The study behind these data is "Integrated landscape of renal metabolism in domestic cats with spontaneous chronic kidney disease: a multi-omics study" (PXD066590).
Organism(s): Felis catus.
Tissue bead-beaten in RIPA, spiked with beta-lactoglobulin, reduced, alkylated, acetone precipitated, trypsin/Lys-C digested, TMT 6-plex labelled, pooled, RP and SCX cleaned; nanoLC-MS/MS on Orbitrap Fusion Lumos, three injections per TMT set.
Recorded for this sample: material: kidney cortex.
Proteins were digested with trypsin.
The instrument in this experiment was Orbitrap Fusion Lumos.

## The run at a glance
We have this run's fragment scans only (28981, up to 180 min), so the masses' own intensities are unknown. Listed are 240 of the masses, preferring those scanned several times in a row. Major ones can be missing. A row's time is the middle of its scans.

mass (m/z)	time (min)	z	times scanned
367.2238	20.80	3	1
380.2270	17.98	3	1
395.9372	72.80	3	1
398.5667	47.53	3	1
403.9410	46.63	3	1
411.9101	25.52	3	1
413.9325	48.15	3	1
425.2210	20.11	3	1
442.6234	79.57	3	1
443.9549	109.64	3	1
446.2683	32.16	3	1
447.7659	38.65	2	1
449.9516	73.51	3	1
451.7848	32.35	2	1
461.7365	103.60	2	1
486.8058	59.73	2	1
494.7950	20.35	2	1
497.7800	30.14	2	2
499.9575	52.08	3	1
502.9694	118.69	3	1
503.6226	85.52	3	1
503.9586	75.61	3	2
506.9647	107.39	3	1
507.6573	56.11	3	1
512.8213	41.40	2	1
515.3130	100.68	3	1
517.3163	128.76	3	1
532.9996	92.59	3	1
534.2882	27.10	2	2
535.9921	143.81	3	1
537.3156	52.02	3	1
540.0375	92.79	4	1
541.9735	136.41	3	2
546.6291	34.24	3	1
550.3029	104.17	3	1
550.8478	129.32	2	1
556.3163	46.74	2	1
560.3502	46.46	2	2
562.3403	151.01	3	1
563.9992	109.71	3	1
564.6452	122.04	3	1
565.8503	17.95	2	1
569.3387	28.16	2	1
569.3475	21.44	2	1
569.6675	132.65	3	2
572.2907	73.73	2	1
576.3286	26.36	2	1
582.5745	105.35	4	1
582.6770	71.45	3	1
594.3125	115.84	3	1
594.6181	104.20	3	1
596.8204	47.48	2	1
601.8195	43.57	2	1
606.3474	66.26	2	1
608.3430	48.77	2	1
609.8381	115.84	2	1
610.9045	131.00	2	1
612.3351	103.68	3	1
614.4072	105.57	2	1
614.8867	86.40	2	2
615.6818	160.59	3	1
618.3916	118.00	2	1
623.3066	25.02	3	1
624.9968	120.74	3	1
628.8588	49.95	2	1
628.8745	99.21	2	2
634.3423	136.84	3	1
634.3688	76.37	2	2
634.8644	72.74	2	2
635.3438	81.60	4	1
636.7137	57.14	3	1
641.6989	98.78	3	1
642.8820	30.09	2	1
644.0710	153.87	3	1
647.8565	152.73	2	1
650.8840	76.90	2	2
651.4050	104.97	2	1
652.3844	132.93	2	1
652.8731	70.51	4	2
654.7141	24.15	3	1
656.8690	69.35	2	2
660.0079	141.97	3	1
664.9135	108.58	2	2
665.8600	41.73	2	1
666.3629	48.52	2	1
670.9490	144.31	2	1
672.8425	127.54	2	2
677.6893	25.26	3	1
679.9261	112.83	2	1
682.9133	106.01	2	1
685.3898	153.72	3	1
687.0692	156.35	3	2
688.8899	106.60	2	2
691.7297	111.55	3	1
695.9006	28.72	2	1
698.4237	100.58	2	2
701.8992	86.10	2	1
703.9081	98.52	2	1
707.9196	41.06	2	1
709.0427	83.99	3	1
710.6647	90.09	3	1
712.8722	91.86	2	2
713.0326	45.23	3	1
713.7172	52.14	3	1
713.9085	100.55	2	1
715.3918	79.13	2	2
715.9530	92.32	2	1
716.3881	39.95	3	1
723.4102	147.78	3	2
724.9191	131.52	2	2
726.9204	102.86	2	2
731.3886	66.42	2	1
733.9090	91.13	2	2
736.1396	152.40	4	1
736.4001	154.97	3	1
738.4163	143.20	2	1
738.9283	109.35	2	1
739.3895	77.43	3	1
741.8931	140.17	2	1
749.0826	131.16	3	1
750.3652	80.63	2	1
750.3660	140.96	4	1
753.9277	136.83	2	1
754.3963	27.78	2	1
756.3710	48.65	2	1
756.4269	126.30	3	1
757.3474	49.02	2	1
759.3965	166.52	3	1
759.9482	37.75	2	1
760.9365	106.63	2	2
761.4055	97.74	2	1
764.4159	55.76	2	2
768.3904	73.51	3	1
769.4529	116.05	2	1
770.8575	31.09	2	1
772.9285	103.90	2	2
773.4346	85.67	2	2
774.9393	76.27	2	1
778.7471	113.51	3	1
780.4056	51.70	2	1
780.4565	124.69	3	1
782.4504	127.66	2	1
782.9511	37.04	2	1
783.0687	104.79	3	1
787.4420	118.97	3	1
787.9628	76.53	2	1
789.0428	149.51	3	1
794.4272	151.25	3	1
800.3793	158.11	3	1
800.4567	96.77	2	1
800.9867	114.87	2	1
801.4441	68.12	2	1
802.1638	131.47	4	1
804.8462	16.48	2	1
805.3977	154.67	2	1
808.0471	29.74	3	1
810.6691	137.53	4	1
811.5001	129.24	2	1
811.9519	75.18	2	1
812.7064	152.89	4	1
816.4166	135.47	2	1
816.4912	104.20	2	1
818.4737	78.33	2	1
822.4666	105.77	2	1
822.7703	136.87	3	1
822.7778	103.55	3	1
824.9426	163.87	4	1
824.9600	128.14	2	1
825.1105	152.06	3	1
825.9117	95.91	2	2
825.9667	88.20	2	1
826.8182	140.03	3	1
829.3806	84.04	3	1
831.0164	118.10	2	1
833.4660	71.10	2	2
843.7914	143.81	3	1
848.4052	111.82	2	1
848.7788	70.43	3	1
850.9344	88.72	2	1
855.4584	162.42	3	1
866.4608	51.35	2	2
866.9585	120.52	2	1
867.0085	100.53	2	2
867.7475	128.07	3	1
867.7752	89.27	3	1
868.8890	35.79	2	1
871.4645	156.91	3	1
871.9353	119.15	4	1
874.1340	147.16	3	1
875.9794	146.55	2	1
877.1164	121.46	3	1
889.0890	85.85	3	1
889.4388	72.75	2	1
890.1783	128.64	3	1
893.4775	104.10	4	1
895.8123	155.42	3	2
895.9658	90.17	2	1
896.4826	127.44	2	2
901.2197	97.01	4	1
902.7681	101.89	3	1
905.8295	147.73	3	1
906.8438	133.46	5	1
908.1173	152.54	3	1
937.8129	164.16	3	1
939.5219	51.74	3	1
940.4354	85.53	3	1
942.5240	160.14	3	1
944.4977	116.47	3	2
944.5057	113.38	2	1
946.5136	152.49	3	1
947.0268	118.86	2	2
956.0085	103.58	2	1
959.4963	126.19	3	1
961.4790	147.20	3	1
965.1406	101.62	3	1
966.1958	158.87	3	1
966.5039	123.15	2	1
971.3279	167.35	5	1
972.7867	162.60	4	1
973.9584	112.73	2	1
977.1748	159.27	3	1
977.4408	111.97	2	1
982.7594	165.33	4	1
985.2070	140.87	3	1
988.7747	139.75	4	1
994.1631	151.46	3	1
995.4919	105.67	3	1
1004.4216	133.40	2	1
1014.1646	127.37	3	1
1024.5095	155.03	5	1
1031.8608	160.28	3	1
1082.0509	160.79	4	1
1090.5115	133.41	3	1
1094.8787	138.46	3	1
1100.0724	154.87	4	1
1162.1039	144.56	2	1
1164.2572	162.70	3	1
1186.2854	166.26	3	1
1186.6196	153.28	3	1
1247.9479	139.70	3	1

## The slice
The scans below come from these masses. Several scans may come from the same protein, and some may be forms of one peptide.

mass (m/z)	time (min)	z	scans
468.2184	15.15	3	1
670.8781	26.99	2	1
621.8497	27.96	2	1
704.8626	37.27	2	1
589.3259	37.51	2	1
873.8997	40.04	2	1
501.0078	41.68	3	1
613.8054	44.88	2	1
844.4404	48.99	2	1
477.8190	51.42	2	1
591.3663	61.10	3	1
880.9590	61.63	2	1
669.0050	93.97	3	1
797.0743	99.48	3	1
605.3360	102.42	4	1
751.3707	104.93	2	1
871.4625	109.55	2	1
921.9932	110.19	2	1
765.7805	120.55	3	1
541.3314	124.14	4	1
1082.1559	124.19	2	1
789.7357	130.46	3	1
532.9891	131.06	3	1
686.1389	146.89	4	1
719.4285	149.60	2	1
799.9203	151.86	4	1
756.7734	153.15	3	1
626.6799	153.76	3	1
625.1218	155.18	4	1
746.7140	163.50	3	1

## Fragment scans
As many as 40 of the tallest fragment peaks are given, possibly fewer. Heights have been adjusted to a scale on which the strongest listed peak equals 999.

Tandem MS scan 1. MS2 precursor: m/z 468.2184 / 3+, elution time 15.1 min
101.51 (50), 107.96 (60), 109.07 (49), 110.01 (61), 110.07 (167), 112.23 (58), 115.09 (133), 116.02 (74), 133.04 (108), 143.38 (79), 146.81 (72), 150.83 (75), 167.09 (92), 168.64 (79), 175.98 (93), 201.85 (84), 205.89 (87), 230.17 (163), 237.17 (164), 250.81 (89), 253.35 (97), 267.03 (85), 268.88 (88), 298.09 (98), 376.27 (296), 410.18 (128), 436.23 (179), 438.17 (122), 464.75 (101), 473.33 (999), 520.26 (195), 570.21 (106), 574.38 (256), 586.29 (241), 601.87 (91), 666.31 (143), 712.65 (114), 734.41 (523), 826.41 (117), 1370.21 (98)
Labelled peaks: -
Candidates, best first: unassigned

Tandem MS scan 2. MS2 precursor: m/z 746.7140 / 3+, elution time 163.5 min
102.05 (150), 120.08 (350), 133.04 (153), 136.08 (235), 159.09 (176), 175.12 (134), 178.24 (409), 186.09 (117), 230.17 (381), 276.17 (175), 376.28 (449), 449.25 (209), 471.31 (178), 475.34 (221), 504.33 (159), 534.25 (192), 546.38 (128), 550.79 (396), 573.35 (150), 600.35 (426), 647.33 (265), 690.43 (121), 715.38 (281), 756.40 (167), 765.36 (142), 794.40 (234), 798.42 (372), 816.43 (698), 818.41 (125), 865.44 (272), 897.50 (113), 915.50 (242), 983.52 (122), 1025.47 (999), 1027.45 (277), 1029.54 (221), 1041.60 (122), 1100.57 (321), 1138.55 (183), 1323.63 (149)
Labelled peaks: 175.12: y1 +R | 276.17: y2 +T | 534.25: y4 +EE | 647.33: y5 +L | 794.40: y6 +F | 865.44: y7 +A | 1025.47: y8 +C(cam) | 1138.55: y9 +I | 1323.63: y11 +NA | 471.31: b2 +(tmt)-QI | 600.35: b3 +E | 715.38: b4 +D | 816.43: b5 +T | 915.50: b6 +V | 1029.54: b7 +N | 1100.57: b8 +A | 798.42: b5-H2O | 186.09: NA internal | 102.05: immonium E | 120.08: immonium F | 133.04: immonium C(cam) | 230.17: cleaved tag
Candidates, best first:
#1 (tmt)-QIEDTVNAIC(cam)AFLEETR: confident

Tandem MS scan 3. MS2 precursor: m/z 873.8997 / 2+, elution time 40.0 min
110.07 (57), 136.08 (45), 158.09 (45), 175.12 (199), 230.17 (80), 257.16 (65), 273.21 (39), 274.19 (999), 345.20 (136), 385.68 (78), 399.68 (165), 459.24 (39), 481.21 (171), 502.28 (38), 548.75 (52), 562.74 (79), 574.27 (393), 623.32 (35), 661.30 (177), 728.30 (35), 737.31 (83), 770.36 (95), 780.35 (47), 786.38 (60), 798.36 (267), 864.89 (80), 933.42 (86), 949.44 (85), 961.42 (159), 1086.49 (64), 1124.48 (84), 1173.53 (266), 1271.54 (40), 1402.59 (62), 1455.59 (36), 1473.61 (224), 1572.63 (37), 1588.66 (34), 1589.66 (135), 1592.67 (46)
Labelled peaks: 175.12: y1 +R | 274.19: y2 +V | 623.32: y5 +FSD | 786.38: y6 +Y | 949.44: y7 +Y | 1086.49: y8 +H | 1173.53: y9 +S | 1402.59: y11 +ND | 345.20: b1 +(tmt)-D | 459.24: b2 +N | 574.27: b3 +D | 661.30: b4 +S | 798.36: b5 +H | 961.42: b6 +Y | 481.21: b6++ | 1124.48: b7 +Y | 562.74: b7++ | 1271.54: b8 +F | 1473.61: b10 +SD | 737.31: b10++ | 158.09: y1-NH3 | 257.16: y2-NH3 | 780.35: b5-H2O | 1455.59: b10-H2O | 728.30: b10-H2O++ | 770.36: a5 | 933.42: a6 | 864.89: precursor-H2O++ | 110.07: immonium H | 136.08: immonium Y | 230.17: cleaved tag
Candidates, best first:
#1 (tmt)-DNDSHYYFSDVR: confident

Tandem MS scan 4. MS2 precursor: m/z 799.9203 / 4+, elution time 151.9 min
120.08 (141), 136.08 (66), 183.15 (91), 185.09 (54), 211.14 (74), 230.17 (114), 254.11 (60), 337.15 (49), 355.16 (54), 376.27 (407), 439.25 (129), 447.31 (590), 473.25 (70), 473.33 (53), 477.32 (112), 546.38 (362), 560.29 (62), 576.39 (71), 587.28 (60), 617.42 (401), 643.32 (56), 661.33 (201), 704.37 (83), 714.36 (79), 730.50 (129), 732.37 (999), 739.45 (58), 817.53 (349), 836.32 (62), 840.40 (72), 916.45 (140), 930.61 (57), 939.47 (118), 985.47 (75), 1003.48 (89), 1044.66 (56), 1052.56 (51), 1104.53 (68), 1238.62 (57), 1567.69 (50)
Labelled peaks: 376.27: y1 +K(tmt) | 447.31: y2 +A | 546.38: y3 +V | 617.42: y4 +A | 730.50: y5 +L | 817.53: y6 +S | 930.61: y7 +I | 1044.66: y8 +N | 473.25: b2 +(tmt)-QD | 560.29: b3 +S | 661.33: b4 +T | 732.37: b5 +A | 916.45: b7 +PS | 1003.48: b8 +S | 1104.53: b9 +T | 1567.69: b14 | 643.32: b4-H2O | 714.36: b5-H2O | 985.47: b8-H2O | 704.37: a5 | 183.15: PI-CO internal | 185.09: PS internal | 211.14: PI internal | 439.25: DPIL internal | 120.08: immonium F | 230.17: cleaved tag
Candidates, best first:
#1 (tmt)-QDSTAPSSTSSSSDPILDFNISLAVAK(tmt): confident

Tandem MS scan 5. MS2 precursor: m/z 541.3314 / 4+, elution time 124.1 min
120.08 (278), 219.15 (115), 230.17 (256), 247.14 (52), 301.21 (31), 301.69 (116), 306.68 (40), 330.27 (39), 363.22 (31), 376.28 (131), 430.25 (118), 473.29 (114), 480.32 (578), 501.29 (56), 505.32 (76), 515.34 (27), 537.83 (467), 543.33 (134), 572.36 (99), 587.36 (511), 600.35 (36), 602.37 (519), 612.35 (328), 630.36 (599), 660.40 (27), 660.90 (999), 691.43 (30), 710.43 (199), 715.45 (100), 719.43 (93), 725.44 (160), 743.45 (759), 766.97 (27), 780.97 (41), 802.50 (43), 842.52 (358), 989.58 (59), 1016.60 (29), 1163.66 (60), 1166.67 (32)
Labelled peaks: 376.28: y1 +K(tmt) | 505.32: y2 +E | 602.37: y3 +P | 301.69: y3++ | 480.32: y4++ +K(tmt) | 537.83: y5++ +D | 587.36: y6++ +V | 660.90: y7++ +F | 710.43: y8++ +V | 766.97: y9++ +L | 301.21: b1 +(tmt)-A | 430.25: b2 +E | 543.33: b3 +L | 630.36: b4 +S | 743.45: b5 +L | 842.52: b6 +V | 989.58: b7 +F | 780.97: b10++ +VDK(tmt) | 612.35: b4-H2O | 725.44: b5-H2O | 515.34: a3 | 715.45: a5 | 219.15: VF-CO internal | 247.14: VF internal | 473.29: DK(tmt) internal | 572.36: VDK(tmt) internal | 719.43: FVDK(tmt) internal | 120.08: immonium F | 230.17: cleaved tag
Candidates, best first:
#1 (tmt)-AELSLVFVDK(tmt)PEK(tmt): confident

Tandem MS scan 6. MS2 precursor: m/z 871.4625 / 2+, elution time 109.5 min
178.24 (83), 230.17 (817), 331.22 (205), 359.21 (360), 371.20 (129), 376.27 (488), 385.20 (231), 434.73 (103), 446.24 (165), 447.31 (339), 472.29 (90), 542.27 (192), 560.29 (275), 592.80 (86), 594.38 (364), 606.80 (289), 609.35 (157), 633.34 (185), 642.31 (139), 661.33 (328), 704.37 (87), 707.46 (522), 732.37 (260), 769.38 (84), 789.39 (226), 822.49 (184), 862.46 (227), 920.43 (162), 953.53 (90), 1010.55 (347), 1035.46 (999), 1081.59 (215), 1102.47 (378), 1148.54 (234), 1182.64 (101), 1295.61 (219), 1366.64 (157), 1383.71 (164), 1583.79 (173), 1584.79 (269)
Labelled peaks: 376.27: y1 +K(tmt) | 447.31: y2 +A | 594.38: y3 +F | 707.46: y4 +I | 822.49: y5 +D | 953.53: y6 +M | 1010.55: y7 +G | 1081.59: y8 +A | 1182.64: y9 +T | 1383.71: y11 +SN | 359.21: b1 +(tmt)-E | 446.24: b2 +S | 560.29: b3 +N | 661.33: b4 +T | 732.37: b5 +A | 789.39: b6 +G | 920.43: b7 +M | 1035.46: b8 +D | 1148.54: b9 +I | 1295.61: b10 +F | 1366.64: b11 +A | 542.27: b3-H2O | 331.22: a1 | 633.34: a4 | 704.37: a5 | 862.46: precursor-H2O++ | 230.17: cleaved tag
Candidates, best first:
#1 (tmt)-ESNTAGMDIFAK(tmt): confident

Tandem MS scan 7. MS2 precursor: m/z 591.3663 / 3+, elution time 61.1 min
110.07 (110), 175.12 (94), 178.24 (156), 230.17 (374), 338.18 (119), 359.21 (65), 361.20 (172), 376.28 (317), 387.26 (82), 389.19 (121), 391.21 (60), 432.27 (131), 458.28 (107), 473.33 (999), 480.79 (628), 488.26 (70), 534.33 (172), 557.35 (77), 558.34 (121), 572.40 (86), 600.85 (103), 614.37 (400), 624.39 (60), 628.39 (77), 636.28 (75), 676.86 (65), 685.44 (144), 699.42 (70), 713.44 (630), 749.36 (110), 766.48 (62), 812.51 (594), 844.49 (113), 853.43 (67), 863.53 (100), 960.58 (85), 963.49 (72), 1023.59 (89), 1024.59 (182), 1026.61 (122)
Labelled peaks: 376.28: y1 +K(tmt) | 473.33: y2 +P | 572.40: y3 +V | 766.48: y5 +GH | 863.53: y6 +P | 432.27: y6++ | 960.58: y7 +P | 480.79: y7++ | 359.21: b1 +(tmt)-E | 458.28: b2 +V | 557.35: b3 +V | 614.37: b4 +G | 713.44: b5 +V | 812.51: b6 +V | 600.85: b10++ | 685.44: a5 | 389.19: PPGH internal | 391.21: PGHV internal | 488.26: PPGHV internal | 110.07: immonium H | 230.17: cleaved tag
Candidates, best first:
#1 (tmt)-EVVGVVPPGHVPK(tmt): confident

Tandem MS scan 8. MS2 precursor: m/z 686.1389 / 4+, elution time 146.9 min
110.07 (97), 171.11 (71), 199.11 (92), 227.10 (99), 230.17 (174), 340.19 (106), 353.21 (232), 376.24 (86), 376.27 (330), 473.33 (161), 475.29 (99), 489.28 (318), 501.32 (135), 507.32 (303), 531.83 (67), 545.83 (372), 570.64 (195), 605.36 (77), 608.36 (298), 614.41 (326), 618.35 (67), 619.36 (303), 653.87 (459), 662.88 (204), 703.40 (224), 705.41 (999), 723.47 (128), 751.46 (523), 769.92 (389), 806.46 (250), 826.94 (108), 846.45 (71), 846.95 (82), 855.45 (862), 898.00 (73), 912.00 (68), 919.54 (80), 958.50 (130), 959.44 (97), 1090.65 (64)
Labelled peaks: 376.27: y1 +K(tmt) | 507.32: y2 +M | 608.36: y3 +T | 705.41: y4 +P | 353.21: y4++ | 806.46: y5 +T | 919.54: y6 +L | 501.32: b3 +(tmt)-GIT | 614.41: b4 +L | 751.46: b5 +H | 376.24: b5++ | 489.28: b7++ +PE | 1090.65: b8 +L | 545.83: b8++ | 619.36: b9++ +F | 662.88: b10++ +S | 769.92: b12++ +VD | 826.94: b13++ +N | 855.45: b14++ +G | 912.00: b15++ +L | 653.87: b10-H2O++ | 703.40: b11-H2O++ | 846.45: b14-H2O++ | 846.95: b14-NH3++ | 473.33: a3 | 723.47: a5 | 171.11: GL internal | 199.11: TP internal | 227.10: PE internal | 340.19: PEL internal | 110.07: immonium H | 230.17: cleaved tag
Candidates, best first:
#1 (tmt)-GITLHPELFSVDNGLLTPTMK(tmt): confident

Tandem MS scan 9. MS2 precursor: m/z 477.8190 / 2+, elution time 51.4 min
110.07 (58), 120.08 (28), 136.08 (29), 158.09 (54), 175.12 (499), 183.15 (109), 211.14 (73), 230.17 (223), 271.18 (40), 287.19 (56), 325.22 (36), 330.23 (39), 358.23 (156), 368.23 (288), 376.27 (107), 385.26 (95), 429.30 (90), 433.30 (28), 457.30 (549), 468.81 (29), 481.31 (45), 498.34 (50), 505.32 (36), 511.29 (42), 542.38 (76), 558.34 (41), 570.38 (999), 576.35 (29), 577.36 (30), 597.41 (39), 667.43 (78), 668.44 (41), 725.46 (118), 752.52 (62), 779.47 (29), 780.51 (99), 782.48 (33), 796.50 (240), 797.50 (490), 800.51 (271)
Labelled peaks: 175.12: y1 +R | 385.26: y3 +PI | 498.34: y4 +L | 597.41: y5 +V | 668.44: y6 +A | 287.19: b1 +(tmt)-G | 358.23: b2 +A | 457.30: b3 +V | 570.38: b4 +L | 667.43: b5 +P | 780.51: b6 +I | 158.09: y1-NH3 | 271.18: y2-NH3 | 368.23: y3-NH3 | 481.31: y4-NH3 | 330.23: a2 | 429.30: a3 | 542.38: a4 | 752.52: a6 | 468.81: precursor-H2O++ | 183.15: LP-CO internal | 211.14: LP internal | 230.17: cleaved tag
Candidates, best first:
#1 (tmt)-GAVLPIR: fairly confident

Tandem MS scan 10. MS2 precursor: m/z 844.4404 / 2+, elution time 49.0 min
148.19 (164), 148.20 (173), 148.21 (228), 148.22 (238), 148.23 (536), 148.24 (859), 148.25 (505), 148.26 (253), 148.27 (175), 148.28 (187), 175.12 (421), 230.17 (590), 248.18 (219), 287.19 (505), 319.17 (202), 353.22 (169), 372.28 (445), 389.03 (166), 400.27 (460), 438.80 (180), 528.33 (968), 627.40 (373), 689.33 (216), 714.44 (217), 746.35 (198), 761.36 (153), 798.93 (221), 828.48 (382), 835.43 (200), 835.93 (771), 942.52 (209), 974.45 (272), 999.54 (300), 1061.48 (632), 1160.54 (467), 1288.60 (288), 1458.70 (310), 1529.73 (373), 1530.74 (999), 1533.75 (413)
Labelled peaks: 175.12: y1 +R | 319.17: y3 +GS | 689.33: y6 +PC(cam)L | 746.35: y7 +G | 974.45: y9 +NN | 1061.48: y10 +S | 1160.54: y11 +V | 1288.60: y12 +Q | 287.19: b1 +(tmt)-G | 400.27: b2 +L | 528.33: b3 +Q | 627.40: b4 +V | 714.44: b5 +S | 828.48: b6 +N | 942.52: b7 +N | 999.54: b8 +G | 372.28: a2 | 835.43: precursor-H2O++ | 835.93: precursor-NH3++ | 230.17: cleaved tag
Candidates, best first:
#1 (tmt)-GLQVSNNGPC(cam)LGSR: confident

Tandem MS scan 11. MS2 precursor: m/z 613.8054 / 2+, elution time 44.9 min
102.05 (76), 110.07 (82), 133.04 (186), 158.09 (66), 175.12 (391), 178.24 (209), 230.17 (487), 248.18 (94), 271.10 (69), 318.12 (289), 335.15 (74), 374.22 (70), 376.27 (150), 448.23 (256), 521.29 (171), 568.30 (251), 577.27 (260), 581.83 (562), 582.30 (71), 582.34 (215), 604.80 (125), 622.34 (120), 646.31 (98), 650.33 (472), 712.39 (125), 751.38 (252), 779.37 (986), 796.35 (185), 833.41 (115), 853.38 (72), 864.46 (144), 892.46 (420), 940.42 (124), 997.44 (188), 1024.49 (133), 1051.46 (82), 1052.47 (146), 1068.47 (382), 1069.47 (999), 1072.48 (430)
Labelled peaks: 175.12: y1 +R | 335.15: y2 +C(cam) | 448.23: y3 +L | 577.27: y4 +E | 853.38: y6 +FE | 940.42: y7 +S | 374.22: b2 +(tmt)-GS | 521.29: b3 +F | 650.33: b4 +E | 779.37: b5 +E | 892.46: b6 +L | 158.09: y1-NH3 | 318.12: y2-NH3 | 622.34: a4 | 751.38: a5 | 864.46: a6 | 604.80: precursor-H2O++ | 102.05: immonium E | 133.04: immonium C(cam) | 230.17: cleaved tag
Candidates, best first:
#1 (tmt)-GSFEELC(cam)R: confident

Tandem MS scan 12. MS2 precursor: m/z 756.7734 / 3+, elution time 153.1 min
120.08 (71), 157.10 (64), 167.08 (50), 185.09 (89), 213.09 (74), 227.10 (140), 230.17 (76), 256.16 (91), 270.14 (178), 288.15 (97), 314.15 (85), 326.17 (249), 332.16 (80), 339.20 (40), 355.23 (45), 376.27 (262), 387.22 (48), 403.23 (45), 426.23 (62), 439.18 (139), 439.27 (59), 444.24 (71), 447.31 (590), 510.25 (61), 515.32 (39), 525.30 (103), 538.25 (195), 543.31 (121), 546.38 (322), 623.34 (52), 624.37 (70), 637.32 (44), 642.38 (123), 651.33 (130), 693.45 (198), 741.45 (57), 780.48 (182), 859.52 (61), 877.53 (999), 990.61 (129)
Labelled peaks: 376.27: y1 +K(tmt) | 447.31: y2 +A | 546.38: y3 +V | 693.45: y4 +F | 780.48: y5 +S | 877.53: y6 +P | 439.27: y6++ | 990.61: y7 +L | 288.15: b3 +SSL | 387.22: b4 +V | 444.24: b5 +G | 543.31: b6 +V | 642.38: b7 +V | 741.45: b8 +V | 859.52: y6-H2O | 270.14: b3-H2O | 426.23: b5-H2O | 525.30: b6-H2O | 624.37: b7-H2O | 515.32: a6 | 157.10: VG internal | 167.08: PS-H2O internal | 185.09: PS internal | 213.09: PD internal | 227.10: PE internal | 256.16: VGV internal | 314.15: PSF-H2O internal | 326.17: PEV internal | 332.16: PSF internal | 355.23: VGVV internal | 439.18: PDPE internal | 538.25: PDPEV internal | 623.34: PEVLPS internal | 651.33: PDPEVL internal | 120.08: immonium F | 230.17: cleaved tag
Candidates, best first:
#1 SSLVGVVVPDPEVLPSFVAK(tmt): confident

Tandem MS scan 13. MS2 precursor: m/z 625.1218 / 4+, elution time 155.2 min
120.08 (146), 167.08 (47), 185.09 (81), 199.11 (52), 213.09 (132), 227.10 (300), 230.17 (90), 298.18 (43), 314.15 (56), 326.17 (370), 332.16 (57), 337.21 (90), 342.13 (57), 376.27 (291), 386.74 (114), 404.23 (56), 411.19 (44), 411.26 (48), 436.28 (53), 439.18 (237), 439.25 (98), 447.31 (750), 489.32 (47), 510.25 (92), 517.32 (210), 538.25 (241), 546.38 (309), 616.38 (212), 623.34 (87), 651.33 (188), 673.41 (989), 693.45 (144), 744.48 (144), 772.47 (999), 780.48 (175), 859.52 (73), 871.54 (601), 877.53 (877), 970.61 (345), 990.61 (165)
Compared with scan 12, this peptide measures about 229.16 Da heavier. Shared peaks include scan 12's y1, y2, y3, y4, y5, y6 and y7. Shifted by that mass: scan 12's b3 to 517.32, b4 to 616.38, b5 to 673.41, b6 to 772.47, b7 to 871.54.
Labelled peaks: 376.27: y1 +K(tmt) | 447.31: y2 +A | 546.38: y3 +V | 693.45: y4 +F | 780.48: y5 +S | 877.53: y6 +P | 990.61: y7 +L | 404.23: b2 +(tmt)-SS | 517.32: b3 +L | 616.38: b4 +V | 673.41: b5 +G | 772.47: b6 +V | 871.54: b7 +V | 970.61: b8 +V | 859.52: y6-H2O | 489.32: a3 | 744.48: a6 | 167.08: PS-H2O internal | 185.09: PS internal | 199.11: PE-CO internal | 213.09: PD internal | 227.10: PE internal | 298.18: LPS internal | 314.15: PSF-H2O internal | 326.17: PEV internal | 332.16: PSF internal | 342.13: DPE internal | 439.18: PDPE internal | 439.25: PEVL internal | 538.25: PDPEV internal | 623.34: PEVLPS internal | 651.33: PDPEVL internal | 120.08: immonium F | 230.17: cleaved tag
Candidates, best first:
#1 (tmt)-SSLVGVVVPDPEVLPSFVAK(tmt): confident

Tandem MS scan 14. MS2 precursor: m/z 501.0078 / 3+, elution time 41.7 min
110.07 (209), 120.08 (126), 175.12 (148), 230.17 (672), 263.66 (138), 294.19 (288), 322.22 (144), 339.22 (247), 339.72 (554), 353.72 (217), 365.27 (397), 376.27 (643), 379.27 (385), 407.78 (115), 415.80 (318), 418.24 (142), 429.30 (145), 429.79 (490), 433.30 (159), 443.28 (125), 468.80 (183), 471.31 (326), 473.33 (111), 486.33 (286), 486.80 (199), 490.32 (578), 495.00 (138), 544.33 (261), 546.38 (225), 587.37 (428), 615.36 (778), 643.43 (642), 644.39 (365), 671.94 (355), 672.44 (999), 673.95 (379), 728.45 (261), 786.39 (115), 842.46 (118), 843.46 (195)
Labelled peaks: 376.27: y1 +K(tmt) | 546.38: y3 +GL | 643.43: y4 +P | 322.22: y4++ | 379.27: b3++ +(tmt)-K(tmt)GL | 429.79: b4++ +T | 495.00: precursor-H2O+++ | 230.17: cleaved tag
Candidates, best first:
#1 (tmt)-K(tmt)GLTPGLK(tmt): confident

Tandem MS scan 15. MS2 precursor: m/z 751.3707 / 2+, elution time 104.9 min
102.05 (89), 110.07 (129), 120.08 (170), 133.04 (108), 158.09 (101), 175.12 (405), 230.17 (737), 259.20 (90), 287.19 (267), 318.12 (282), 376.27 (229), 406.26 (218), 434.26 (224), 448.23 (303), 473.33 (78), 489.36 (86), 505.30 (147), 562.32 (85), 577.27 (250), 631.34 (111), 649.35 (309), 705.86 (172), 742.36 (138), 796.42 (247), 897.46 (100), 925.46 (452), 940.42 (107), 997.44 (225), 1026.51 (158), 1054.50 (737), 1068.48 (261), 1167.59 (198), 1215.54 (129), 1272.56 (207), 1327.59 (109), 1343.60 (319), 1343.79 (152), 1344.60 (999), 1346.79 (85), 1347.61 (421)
Compared with scan 11, the neutral mass is about 275.13 Da heavier. The peaks in common include scan 11's y1, y3, y4 and y7. Moved by the same mass: that scan's b2 to 649.35 (b5 here), b3 to 796.42 (b6 here), b4 to 925.46 (b7 here), b5 to 1054.50 (b8 here), b6 to 1167.59 (b9 here).
Labelled peaks: 175.12: y1 +R | 448.23: y3 +LC(cam) | 577.27: y4 +E | 940.42: y7 +SFE | 997.44: y8 +G | 1068.48: y9 +A | 1215.54: y10 +F | 287.19: b1 +(tmt)-G | 434.26: b2 +F | 505.30: b3 +A | 562.32: b4 +G | 649.35: b5 +S | 796.42: b6 +F | 925.46: b7 +E | 1054.50: b8 +E | 1167.59: b9 +L | 158.09: y1-NH3 | 318.12: y2-NH3 | 631.34: b5-H2O | 259.20: a1 | 406.26: a2 | 897.46: a7 | 1026.51: a8 | 742.36: precursor-H2O++ | 102.05: immonium E | 120.08: immonium F | 133.04: immonium C(cam) | 230.17: cleaved tag
Candidates, best first:
#1 (tmt)-GFAGSFEELC(cam)R: confident

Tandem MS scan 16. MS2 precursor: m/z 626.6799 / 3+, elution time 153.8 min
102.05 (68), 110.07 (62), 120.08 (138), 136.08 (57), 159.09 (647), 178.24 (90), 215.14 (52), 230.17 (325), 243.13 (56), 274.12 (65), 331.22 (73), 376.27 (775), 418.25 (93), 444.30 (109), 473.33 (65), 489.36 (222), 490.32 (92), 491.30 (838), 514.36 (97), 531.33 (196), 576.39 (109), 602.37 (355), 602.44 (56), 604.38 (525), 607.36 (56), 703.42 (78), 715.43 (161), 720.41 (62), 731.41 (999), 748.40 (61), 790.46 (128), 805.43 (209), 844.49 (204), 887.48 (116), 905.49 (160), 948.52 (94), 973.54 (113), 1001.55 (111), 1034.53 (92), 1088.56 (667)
Labelled peaks: 376.27: y1 +K(tmt) | 491.30: y2 +D | 604.38: y3 +L | 790.46: y4 +W | 905.49: y5 +D | 1034.53: y6 +E | 418.25: b2 +(tmt)-ST | 531.33: b3 +L | 602.37: b4 +A | 731.41: b5 +E | 844.49: b6 +I | 973.54: b7 +E | 1088.56: b8 +D | 887.48: y5-H2O | 703.42: a5 | 215.14: TL internal | 243.13: EI internal | 102.05: immonium E | 159.09: immonium W | 230.17: cleaved tag
Candidates, best first:
#1 (tmt)-STLAEIEDWLDK(tmt): confident

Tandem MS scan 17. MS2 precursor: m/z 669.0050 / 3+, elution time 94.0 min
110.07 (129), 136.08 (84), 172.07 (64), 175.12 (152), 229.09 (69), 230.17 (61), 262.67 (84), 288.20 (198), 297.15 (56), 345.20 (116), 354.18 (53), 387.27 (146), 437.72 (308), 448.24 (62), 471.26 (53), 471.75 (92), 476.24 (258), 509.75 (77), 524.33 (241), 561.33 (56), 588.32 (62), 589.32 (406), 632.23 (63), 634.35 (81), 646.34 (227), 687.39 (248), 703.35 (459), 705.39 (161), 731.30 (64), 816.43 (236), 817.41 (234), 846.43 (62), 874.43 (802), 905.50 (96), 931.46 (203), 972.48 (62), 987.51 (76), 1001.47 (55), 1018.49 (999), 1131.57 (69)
Labelled peaks: 175.12: y1 +R | 288.20: y2 +I | 387.27: y3 +V | 524.33: y4 +H | 262.67: y4++ | 687.39: y5 +Y | 816.43: y6 +E | 931.46: y7 +D | 1018.49: y8 +S | 509.75: y8++ | 1131.57: y9 +I | 345.20: b1 +(tmt)-D | 476.24: b2 +M | 589.32: b3 +L | 646.34: b4 +G | 817.41: b6 +GN | 874.43: b7 +G | 987.51: b8 +I | 1001.47: y8-NH3 | 448.24: a2 | 561.33: a3 | 846.43: a7 | 172.07: GN internal | 229.09: GGN internal | 110.07: immonium H | 136.08: immonium Y | 230.17: cleaved tag
Candidates, best first:
#1 (tmt)-DMLGGNGISDEYHVIR: confident

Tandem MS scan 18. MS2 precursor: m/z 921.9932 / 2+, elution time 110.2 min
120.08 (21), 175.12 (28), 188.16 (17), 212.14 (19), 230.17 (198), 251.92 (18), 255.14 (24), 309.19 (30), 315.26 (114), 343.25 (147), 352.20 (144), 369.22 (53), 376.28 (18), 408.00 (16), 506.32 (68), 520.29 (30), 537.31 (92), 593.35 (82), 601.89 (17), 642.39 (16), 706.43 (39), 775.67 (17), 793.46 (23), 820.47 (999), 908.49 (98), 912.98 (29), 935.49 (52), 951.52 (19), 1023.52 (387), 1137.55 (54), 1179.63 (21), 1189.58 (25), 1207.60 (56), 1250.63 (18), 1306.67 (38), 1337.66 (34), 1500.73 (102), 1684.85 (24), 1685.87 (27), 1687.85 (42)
Labelled peaks: 175.12: y1 +R | 369.22: y3 +PP | 537.31: y5 +PA | 820.47: y8 +PSV | 935.49: y9 +D | 1137.55: y11 +SD | 1250.63: y12 +L | 1337.66: y13 +S | 1500.73: y14 +Y | 343.25: b1 +(tmt)-I | 506.32: b2 +Y | 593.35: b3 +S | 706.43: b4 +L | 793.46: b5 +S | 908.49: b6 +D | 1023.52: b7 +D | 1207.60: b9 +PS | 1306.67: b10 +V | 255.14: y2-NH3 | 352.20: y3-NH3 | 520.29: y5-NH3 | 1189.58: b9-H2O | 315.26: a1 | 912.98: precursor-H2O++ | 230.17: cleaved tag
Candidates, best first:
#1 (tmt)-IYSLSDDPSVPAPPR: confident

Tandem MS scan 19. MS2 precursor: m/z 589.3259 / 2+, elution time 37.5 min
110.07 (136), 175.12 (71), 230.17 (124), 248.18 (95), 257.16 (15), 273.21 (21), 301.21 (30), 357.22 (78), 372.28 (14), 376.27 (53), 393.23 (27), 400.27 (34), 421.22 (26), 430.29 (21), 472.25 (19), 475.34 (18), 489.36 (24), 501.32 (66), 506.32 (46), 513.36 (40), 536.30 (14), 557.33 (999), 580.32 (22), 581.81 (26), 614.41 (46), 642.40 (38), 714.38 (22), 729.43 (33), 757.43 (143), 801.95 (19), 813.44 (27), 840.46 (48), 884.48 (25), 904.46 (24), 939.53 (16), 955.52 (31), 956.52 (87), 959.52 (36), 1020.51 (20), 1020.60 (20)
Labelled peaks: 175.12: y1 +R | 421.22: y3 +M(ox)V | 301.21: b1 +(tmt)-A | 400.27: b2 +V | 513.36: b3 +L | 642.40: b4 +E | 757.43: b5 +D | 904.46: b6 +M(ox) | 257.16: y2-NH3 | 357.22: y3-CH4SO | 472.25: y4-CH4SO | 714.38: y6-CH4SO | 813.44: y7-CH4SO | 840.46: b6-CH4SO | 939.53: b7-CH4SO | 273.21: a1 | 372.28: a2 | 614.41: a4 | 729.43: a5 | 557.33: precursor-CH4SO++ | 580.32: precursor-H2O++ | 230.17: cleaved tag
Candidates, best first:
#1 (tmt)-AVLEDM(ox)VR: confident

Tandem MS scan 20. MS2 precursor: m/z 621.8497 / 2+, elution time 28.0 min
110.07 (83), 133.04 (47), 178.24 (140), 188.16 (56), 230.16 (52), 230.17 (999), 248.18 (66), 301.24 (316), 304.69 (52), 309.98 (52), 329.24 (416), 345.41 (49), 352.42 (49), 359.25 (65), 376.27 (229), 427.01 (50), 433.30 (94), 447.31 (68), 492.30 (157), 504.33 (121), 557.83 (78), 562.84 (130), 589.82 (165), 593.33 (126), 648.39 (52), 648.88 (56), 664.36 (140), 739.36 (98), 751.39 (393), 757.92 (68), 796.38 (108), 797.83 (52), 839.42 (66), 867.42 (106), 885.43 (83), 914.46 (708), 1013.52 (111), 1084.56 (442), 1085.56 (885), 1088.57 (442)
Labelled peaks: 376.27: y1 +K(tmt) | 447.31: y2 +A | 504.33: y3 +G | 664.36: y4 +C(cam) | 751.39: y5 +S | 914.46: y6 +Y | 329.24: b1 +(tmt)-V | 492.30: b2 +Y | 739.36: b4 +SC(cam) | 796.38: b5 +G | 867.42: b6 +A | 359.25: y1-NH3 | 301.24: a1 | 839.42: a6 | 133.04: immonium C(cam) | 230.17: cleaved tag
Candidates, best first:
#1 (tmt)-VYSC(cam)GAK(tmt): confident

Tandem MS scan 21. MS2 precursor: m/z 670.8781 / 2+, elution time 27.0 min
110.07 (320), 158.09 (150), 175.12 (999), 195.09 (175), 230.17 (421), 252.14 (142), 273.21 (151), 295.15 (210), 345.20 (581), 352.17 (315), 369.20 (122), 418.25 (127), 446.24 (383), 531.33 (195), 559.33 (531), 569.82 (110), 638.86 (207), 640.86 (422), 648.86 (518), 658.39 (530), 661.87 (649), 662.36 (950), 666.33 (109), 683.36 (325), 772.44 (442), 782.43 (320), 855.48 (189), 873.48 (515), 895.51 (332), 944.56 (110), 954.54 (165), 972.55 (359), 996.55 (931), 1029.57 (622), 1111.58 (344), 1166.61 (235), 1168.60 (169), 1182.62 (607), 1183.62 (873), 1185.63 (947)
Labelled peaks: 175.12: y1 +R | 369.20: y3 +GH | 683.36: y6 +NTV | 782.43: y7 +V | 895.51: y8 +L | 996.55: y9 +T | 345.20: b1 +(tmt)-D | 446.24: b2 +T | 559.33: b3 +L | 658.39: b4 +V | 772.44: b5 +N | 873.48: b6 +T | 972.55: b7 +V | 1029.57: b8 +G | 158.09: y1-NH3 | 295.15: y2-NH3 | 352.17: y3-NH3 | 666.33: y6-NH3 | 855.48: b6-H2O | 954.54: b7-H2O | 418.25: a2 | 531.33: a3 | 944.56: a7 | 661.87: precursor-H2O++ | 662.36: precursor-NH3++ | 195.09: GH internal | 110.07: immonium H | 230.17: cleaved tag
Candidates, best first:
#1 (tmt)-DTLVNTVGHR: confident

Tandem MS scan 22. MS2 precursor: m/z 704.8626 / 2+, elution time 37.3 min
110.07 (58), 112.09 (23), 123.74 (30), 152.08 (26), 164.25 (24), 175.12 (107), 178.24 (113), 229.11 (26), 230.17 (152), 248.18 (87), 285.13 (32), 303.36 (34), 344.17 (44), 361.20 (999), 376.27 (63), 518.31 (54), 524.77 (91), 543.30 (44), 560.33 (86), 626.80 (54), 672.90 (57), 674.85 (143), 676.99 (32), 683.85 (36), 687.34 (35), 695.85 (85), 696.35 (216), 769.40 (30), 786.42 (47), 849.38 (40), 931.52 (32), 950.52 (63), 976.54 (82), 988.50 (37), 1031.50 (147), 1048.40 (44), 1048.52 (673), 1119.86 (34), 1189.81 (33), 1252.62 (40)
Labelled peaks: 175.12: y1 +R | 361.20: y2 +W | 849.38: y6 | 560.33: b3 +(tmt)-SSR | 786.42: b5 +PE | 1048.52: b7 +FD | 524.77: b7++ | 344.17: y2-NH3 | 543.30: b3-NH3 | 769.40: b5-NH3 | 1031.50: b7-NH3 | 695.85: precursor-H2O++ | 696.35: precursor-NH3++ | 112.09: immonium R-NH3 | 230.17: cleaved tag
Candidates, best first:
#1 (tmt)-SSRPEFDWR: fairly confident

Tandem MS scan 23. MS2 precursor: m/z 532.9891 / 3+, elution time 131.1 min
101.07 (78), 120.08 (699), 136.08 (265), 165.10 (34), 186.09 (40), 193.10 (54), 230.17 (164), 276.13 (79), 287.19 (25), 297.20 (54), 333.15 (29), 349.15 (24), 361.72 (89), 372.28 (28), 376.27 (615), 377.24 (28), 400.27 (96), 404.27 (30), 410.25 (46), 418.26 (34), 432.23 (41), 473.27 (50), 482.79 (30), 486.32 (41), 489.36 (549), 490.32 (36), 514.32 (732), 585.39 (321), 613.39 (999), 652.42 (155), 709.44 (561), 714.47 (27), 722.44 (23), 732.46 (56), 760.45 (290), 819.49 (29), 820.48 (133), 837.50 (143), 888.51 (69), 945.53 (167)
Labelled peaks: 376.27: y1 +K(tmt) | 489.36: y2 +L | 652.42: y3 +Y | 709.44: y4 +G | 837.50: y5 +Q | 287.19: b1 +(tmt)-G | 400.27: b2 +I | 514.32: b3 +N | 613.39: b4 +V | 760.45: b5 +F | 888.51: b6 +Q | 945.53: b7 +G | 820.48: y5-NH3 | 372.28: a2 | 486.32: a3 | 585.39: a4 | 732.46: a5 | 186.09: QG internal | 276.13: FQ internal | 333.15: FQG internal | 349.15: QGY internal | 101.07: immonium Q | 120.08: immonium F | 136.08: immonium Y | 230.17: cleaved tag
Candidates, best first:
#1 (tmt)-GINVFQGYLK(tmt): confident

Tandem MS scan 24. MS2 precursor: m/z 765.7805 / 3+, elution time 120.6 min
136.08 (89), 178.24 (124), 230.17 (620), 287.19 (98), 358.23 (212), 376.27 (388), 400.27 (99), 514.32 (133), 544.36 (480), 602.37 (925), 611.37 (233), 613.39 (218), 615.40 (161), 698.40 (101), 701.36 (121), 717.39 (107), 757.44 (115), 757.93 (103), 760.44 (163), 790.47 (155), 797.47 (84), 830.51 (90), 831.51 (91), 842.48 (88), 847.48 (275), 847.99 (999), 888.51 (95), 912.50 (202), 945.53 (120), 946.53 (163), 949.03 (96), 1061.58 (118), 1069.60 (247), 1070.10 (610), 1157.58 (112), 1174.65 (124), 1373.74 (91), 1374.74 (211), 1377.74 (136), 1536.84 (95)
Compared with scan 23, this peptide measures about 698.37 Da heavier. Shared peaks include that scan's b1, b2, b3, b4, b6, b7 and y1.
Labelled peaks: 376.27: y1 +K(tmt) | 602.37: y3 +PE | 717.39: y4 +D | 287.19: b1 +(tmt)-G | 400.27: b2 +I | 514.32: b3 +N | 613.39: b4 +V | 888.51: b6 +FQ | 945.53: b7 +G | 847.48: b11++ | 136.08: immonium Y | 230.17: cleaved tag
Candidates, best first:
#1 (tmt)-GINVFQGYLK(tmt)DPEK(tmt): confident

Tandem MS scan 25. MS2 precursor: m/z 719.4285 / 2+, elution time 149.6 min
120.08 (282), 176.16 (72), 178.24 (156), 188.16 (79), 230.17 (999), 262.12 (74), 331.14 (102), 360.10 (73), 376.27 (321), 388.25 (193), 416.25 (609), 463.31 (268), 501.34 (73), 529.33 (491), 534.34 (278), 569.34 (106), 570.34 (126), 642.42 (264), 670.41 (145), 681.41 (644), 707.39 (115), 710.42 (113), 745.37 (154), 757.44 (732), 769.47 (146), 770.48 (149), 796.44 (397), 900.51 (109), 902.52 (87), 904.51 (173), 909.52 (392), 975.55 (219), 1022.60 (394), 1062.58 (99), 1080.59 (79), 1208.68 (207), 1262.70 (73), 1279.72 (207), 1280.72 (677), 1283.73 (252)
Labelled peaks: 376.27: y1 +K(tmt) | 463.31: y2 +S | 534.34: y3 +A | 681.41: y4 +F | 796.44: y5 +D | 909.52: y6 +L | 1022.60: y7 +L | 416.25: b1 +(tmt)-W | 529.33: b2 +L | 642.42: b3 +L | 757.44: b4 +D | 904.51: b5 +F | 975.55: b6 +A | 1062.58: b7 +S | 388.25: a1 | 501.34: a2 | 710.42: precursor-H2O++ | 120.08: immonium F | 230.17: cleaved tag
Candidates, best first:
#1 (tmt)-WLLDFASK(tmt): confident

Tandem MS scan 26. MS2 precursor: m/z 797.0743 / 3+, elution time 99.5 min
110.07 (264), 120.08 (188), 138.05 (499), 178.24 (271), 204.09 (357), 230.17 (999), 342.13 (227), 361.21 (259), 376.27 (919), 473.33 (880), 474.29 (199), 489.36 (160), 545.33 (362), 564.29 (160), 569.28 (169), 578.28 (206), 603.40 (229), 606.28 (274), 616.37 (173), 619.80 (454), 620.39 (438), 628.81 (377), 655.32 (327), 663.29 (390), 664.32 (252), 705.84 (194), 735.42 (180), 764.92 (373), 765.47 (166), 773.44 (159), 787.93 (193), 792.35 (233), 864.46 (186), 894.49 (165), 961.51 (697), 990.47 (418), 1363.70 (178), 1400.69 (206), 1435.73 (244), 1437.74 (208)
Labelled peaks: 376.27: y1 +K(tmt) | 473.33: y2 +P | 620.39: y3 +F | 735.42: y4 +D | 864.46: y5 +E | 961.51: y6 +P | 578.28: b8++ | 628.81: b9++ +T | 664.32: b10++ +A | 1363.70: y10-H2O | 990.47: b7-H2O | 569.28: b8-H2O++ | 619.80: b9-H2O++ | 655.32: b10-H2O++ | 705.84: b11-H2O++ | 342.13: PED internal | 120.08: immonium F | 230.17: cleaved tag
Candidates, best first:
#1 (tmt)-REDGGYTFTATPEDFPK(tmt): confident

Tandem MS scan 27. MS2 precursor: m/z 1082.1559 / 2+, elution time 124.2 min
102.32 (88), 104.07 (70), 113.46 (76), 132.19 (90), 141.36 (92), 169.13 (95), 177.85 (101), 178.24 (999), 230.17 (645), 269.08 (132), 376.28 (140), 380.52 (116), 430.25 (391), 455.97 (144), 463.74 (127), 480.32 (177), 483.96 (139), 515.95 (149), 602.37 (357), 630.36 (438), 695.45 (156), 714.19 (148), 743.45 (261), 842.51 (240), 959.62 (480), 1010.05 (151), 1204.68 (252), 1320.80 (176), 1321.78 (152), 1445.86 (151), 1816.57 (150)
Labelled peaks: 376.28: y1 +K(tmt) | 602.37: y3 +PE | 959.62: y4 +K(tmt) | 1320.80: y7 +FVD | 430.25: b2 +(tmt)-AE | 630.36: b4 +LS | 743.45: b5 +L | 842.51: b6 +V | 230.17: cleaved tag
Candidates, best first:
#1 (tmt)-AELSLVFVDK(tmt)PEK(tmt) with an M+1 precursor: confident

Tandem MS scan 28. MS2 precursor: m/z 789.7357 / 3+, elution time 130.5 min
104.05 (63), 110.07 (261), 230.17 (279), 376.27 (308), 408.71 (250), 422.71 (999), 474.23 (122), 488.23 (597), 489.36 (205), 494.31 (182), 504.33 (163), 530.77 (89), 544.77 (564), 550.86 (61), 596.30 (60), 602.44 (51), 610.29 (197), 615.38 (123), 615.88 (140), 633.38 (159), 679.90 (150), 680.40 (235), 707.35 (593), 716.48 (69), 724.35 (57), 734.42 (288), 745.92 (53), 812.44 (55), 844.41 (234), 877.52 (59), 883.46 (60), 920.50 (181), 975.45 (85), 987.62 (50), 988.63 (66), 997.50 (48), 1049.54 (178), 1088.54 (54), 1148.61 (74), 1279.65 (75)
Labelled peaks: 376.27: y1 +K(tmt) | 504.33: y2 +Q | 633.38: y3 +E | 734.42: y4 +T | 920.50: y5 +W | 1049.54: y6 +E | 1148.61: y7 +V | 1279.65: y8 +M | 707.35: b4 | 844.41: b5 +H | 422.71: b5++ | 975.45: b6 +M | 488.23: b6++ | 1088.54: b7 +L | 544.77: b7++ | 610.29: b8++ +M | 724.35: b10++ +VE | 104.05: immonium M | 110.07: immonium H | 230.17: cleaved tag
Candidates, best first:
#1 (tmt)-NFTDHMLMVEWTEQK(tmt): confident

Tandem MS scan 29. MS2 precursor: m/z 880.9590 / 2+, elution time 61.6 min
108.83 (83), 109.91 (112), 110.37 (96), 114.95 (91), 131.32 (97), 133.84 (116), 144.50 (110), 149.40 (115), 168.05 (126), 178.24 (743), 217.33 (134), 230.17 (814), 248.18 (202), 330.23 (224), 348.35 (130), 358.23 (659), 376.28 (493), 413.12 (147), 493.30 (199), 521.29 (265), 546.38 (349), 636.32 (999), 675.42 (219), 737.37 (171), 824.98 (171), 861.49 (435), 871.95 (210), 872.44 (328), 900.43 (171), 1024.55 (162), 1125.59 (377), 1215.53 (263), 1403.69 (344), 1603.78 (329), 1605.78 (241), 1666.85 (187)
Labelled peaks: 376.28: y1 +K(tmt) | 546.38: y3 +GL | 675.42: y4 +E | 861.49: y6 +GE | 1024.55: y7 +Y | 1125.59: y8 +T | 1403.69: y10 +YD | 358.23: b1 +(tmt)-Q | 521.29: b2 +Y | 636.32: b3 +D | 737.37: b4 +T | 900.43: b5 +Y | 1215.53: b8 +GEE | 330.23: a1 | 493.30: a2 | 871.95: precursor-H2O++ | 872.44: precursor-NH3++ | 230.17: cleaved tag
Candidates, best first:
#1 (tmt)-QYDTYGEEGLK(tmt): confident

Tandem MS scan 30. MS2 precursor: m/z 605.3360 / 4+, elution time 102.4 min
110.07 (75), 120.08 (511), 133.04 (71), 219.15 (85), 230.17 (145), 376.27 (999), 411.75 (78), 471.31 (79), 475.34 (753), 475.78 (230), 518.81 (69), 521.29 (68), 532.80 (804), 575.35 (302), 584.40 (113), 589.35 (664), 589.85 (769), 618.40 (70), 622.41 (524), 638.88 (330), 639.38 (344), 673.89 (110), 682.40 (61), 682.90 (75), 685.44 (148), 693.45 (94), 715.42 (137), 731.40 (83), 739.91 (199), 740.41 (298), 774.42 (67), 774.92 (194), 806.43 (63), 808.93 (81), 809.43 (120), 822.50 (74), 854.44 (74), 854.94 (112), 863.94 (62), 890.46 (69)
Labelled peaks: 376.27: y1 +K(tmt) | 475.34: y2 +V | 622.41: y3 +F | 693.45: y4 +A | 471.31: b3 +(tmt)-GAL | 584.40: b4 +I | 685.44: b5 +T | 822.50: b6 +H | 411.75: b6++ | 475.78: b7++ +Q | 532.80: b8++ +N | 589.35: b9++ +I | 638.88: b10++ +V | 682.40: b11++ +S | 739.91: b12++ +D | 854.44: b14-H2O++ | 854.94: b14-NH3++ | 110.07: immonium H | 120.08: immonium F | 133.04: immonium C(cam) | 230.17: cleaved tag | 589.85: b9++ isotope | 639.38: b10++ isotope | 682.90: b11++ isotope | 740.41: b12++ isotope
Candidates, best first:
#1 (tmt)-GALITHQNIVSDC(cam)SAFVK(tmt): confident

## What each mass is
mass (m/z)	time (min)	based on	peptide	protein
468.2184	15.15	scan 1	unassigned	-
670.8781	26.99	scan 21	(tmt)-DTLVNTVGHR	ECI1
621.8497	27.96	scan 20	(tmt)-VYSC(cam)GAK(tmt)	ACSL5
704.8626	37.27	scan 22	(tmt)-SSRPEFDWR	GCDH
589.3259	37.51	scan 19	(tmt)-AVLEDM(ox)VR	ACSL1
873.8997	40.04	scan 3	(tmt)-DNDSHYYFSDVR	ACSL5
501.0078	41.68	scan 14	(tmt)-K(tmt)GLTPGLK(tmt)	ACSL5
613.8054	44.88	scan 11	(tmt)-GSFEELC(cam)R	ACSL1
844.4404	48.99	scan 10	(tmt)-GLQVSNNGPC(cam)LGSR	ACSL1
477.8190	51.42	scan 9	(tmt)-GAVLPIR	MAT2A
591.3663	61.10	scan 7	(tmt)-EVVGVVPPGHVPK(tmt)	CYP27A1
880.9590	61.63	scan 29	(tmt)-QYDTYGEEGLK(tmt)	DNAJB11
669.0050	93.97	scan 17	(tmt)-DMLGGNGISDEYHVIR	GCDH
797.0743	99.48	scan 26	(tmt)-REDGGYTFTATPEDFPK(tmt)	TBL2
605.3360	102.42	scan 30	(tmt)-GALITHQNIVSDC(cam)SAFVK(tmt)	ACSL1
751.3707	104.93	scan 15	(tmt)-GFAGSFEELC(cam)R	ACSL1
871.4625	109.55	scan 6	(tmt)-ESNTAGMDIFAK(tmt)	CLIC4
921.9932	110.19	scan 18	(tmt)-IYSLSDDPSVPAPPR	MYOF
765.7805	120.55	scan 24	(tmt)-GINVFQGYLK(tmt)DPEK(tmt)	ACSL5
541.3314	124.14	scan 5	(tmt)-AELSLVFVDK(tmt)PEK(tmt)	ACSL1
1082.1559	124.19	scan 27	(tmt)-AELSLVFVDK(tmt)PEK(tmt) with an M+1 precursor	ACSL1
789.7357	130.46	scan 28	(tmt)-NFTDHMLMVEWTEQK(tmt)	BCAT2
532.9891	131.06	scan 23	(tmt)-GINVFQGYLK(tmt)	ACSL5
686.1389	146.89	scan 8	(tmt)-GITLHPELFSVDNGLLTPTMK(tmt)	ACSL1
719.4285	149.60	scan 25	(tmt)-WLLDFASK(tmt)	ACSL1
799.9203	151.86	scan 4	(tmt)-QDSTAPSSTSSSSDPILDFNISLAVAK(tmt)	SLC9A3R1
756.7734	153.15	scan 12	SSLVGVVVPDPEVLPSFVAK(tmt)	ACSL5
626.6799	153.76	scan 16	(tmt)-STLAEIEDWLDK(tmt)	MYOF
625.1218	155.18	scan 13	(tmt)-SSLVGVVVPDPEVLPSFVAK(tmt)	ACSL5
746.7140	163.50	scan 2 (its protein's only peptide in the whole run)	(tmt)-QIEDTVNAIC(cam)AFLEETR	OAS2 (rests on one peptide)

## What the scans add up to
- Scans 3, 12, 13, 14, 20, 23 and 24: 6 peptides of Long-chain-fatty-acid--CoA ligase (ACSL5, A0ABI7W132). These scans cover residues 117-128, 253-260, 372-378, 550-563 and 633-652 of its 736 residues.
- Scans 5, 8, 10, 11, 15, 19, 25, 27 and 30: 8 peptides of Long-chain-fatty-acid--CoA ligase (ACSL1, A0ABI7X0L3). These scans cover residues 99-112, 193-205, 285-302, 388-395, 616-626, 633-640 and 655-675 of its 698 residues.
- Scans 16 and 18: 2 peptides of C2 domain-containing protein (MYOF, A0ABI7XJ63). These scans cover residues 749-760 and 1545-1559 of its 2080 residues.
- Scans 17 and 22: 2 peptides of Glutaryl-CoA dehydrogenase, mitochondrial (GCDH, A0ABI8ART4). These scans cover residues 43-51 and 387-402 of its 438 residues.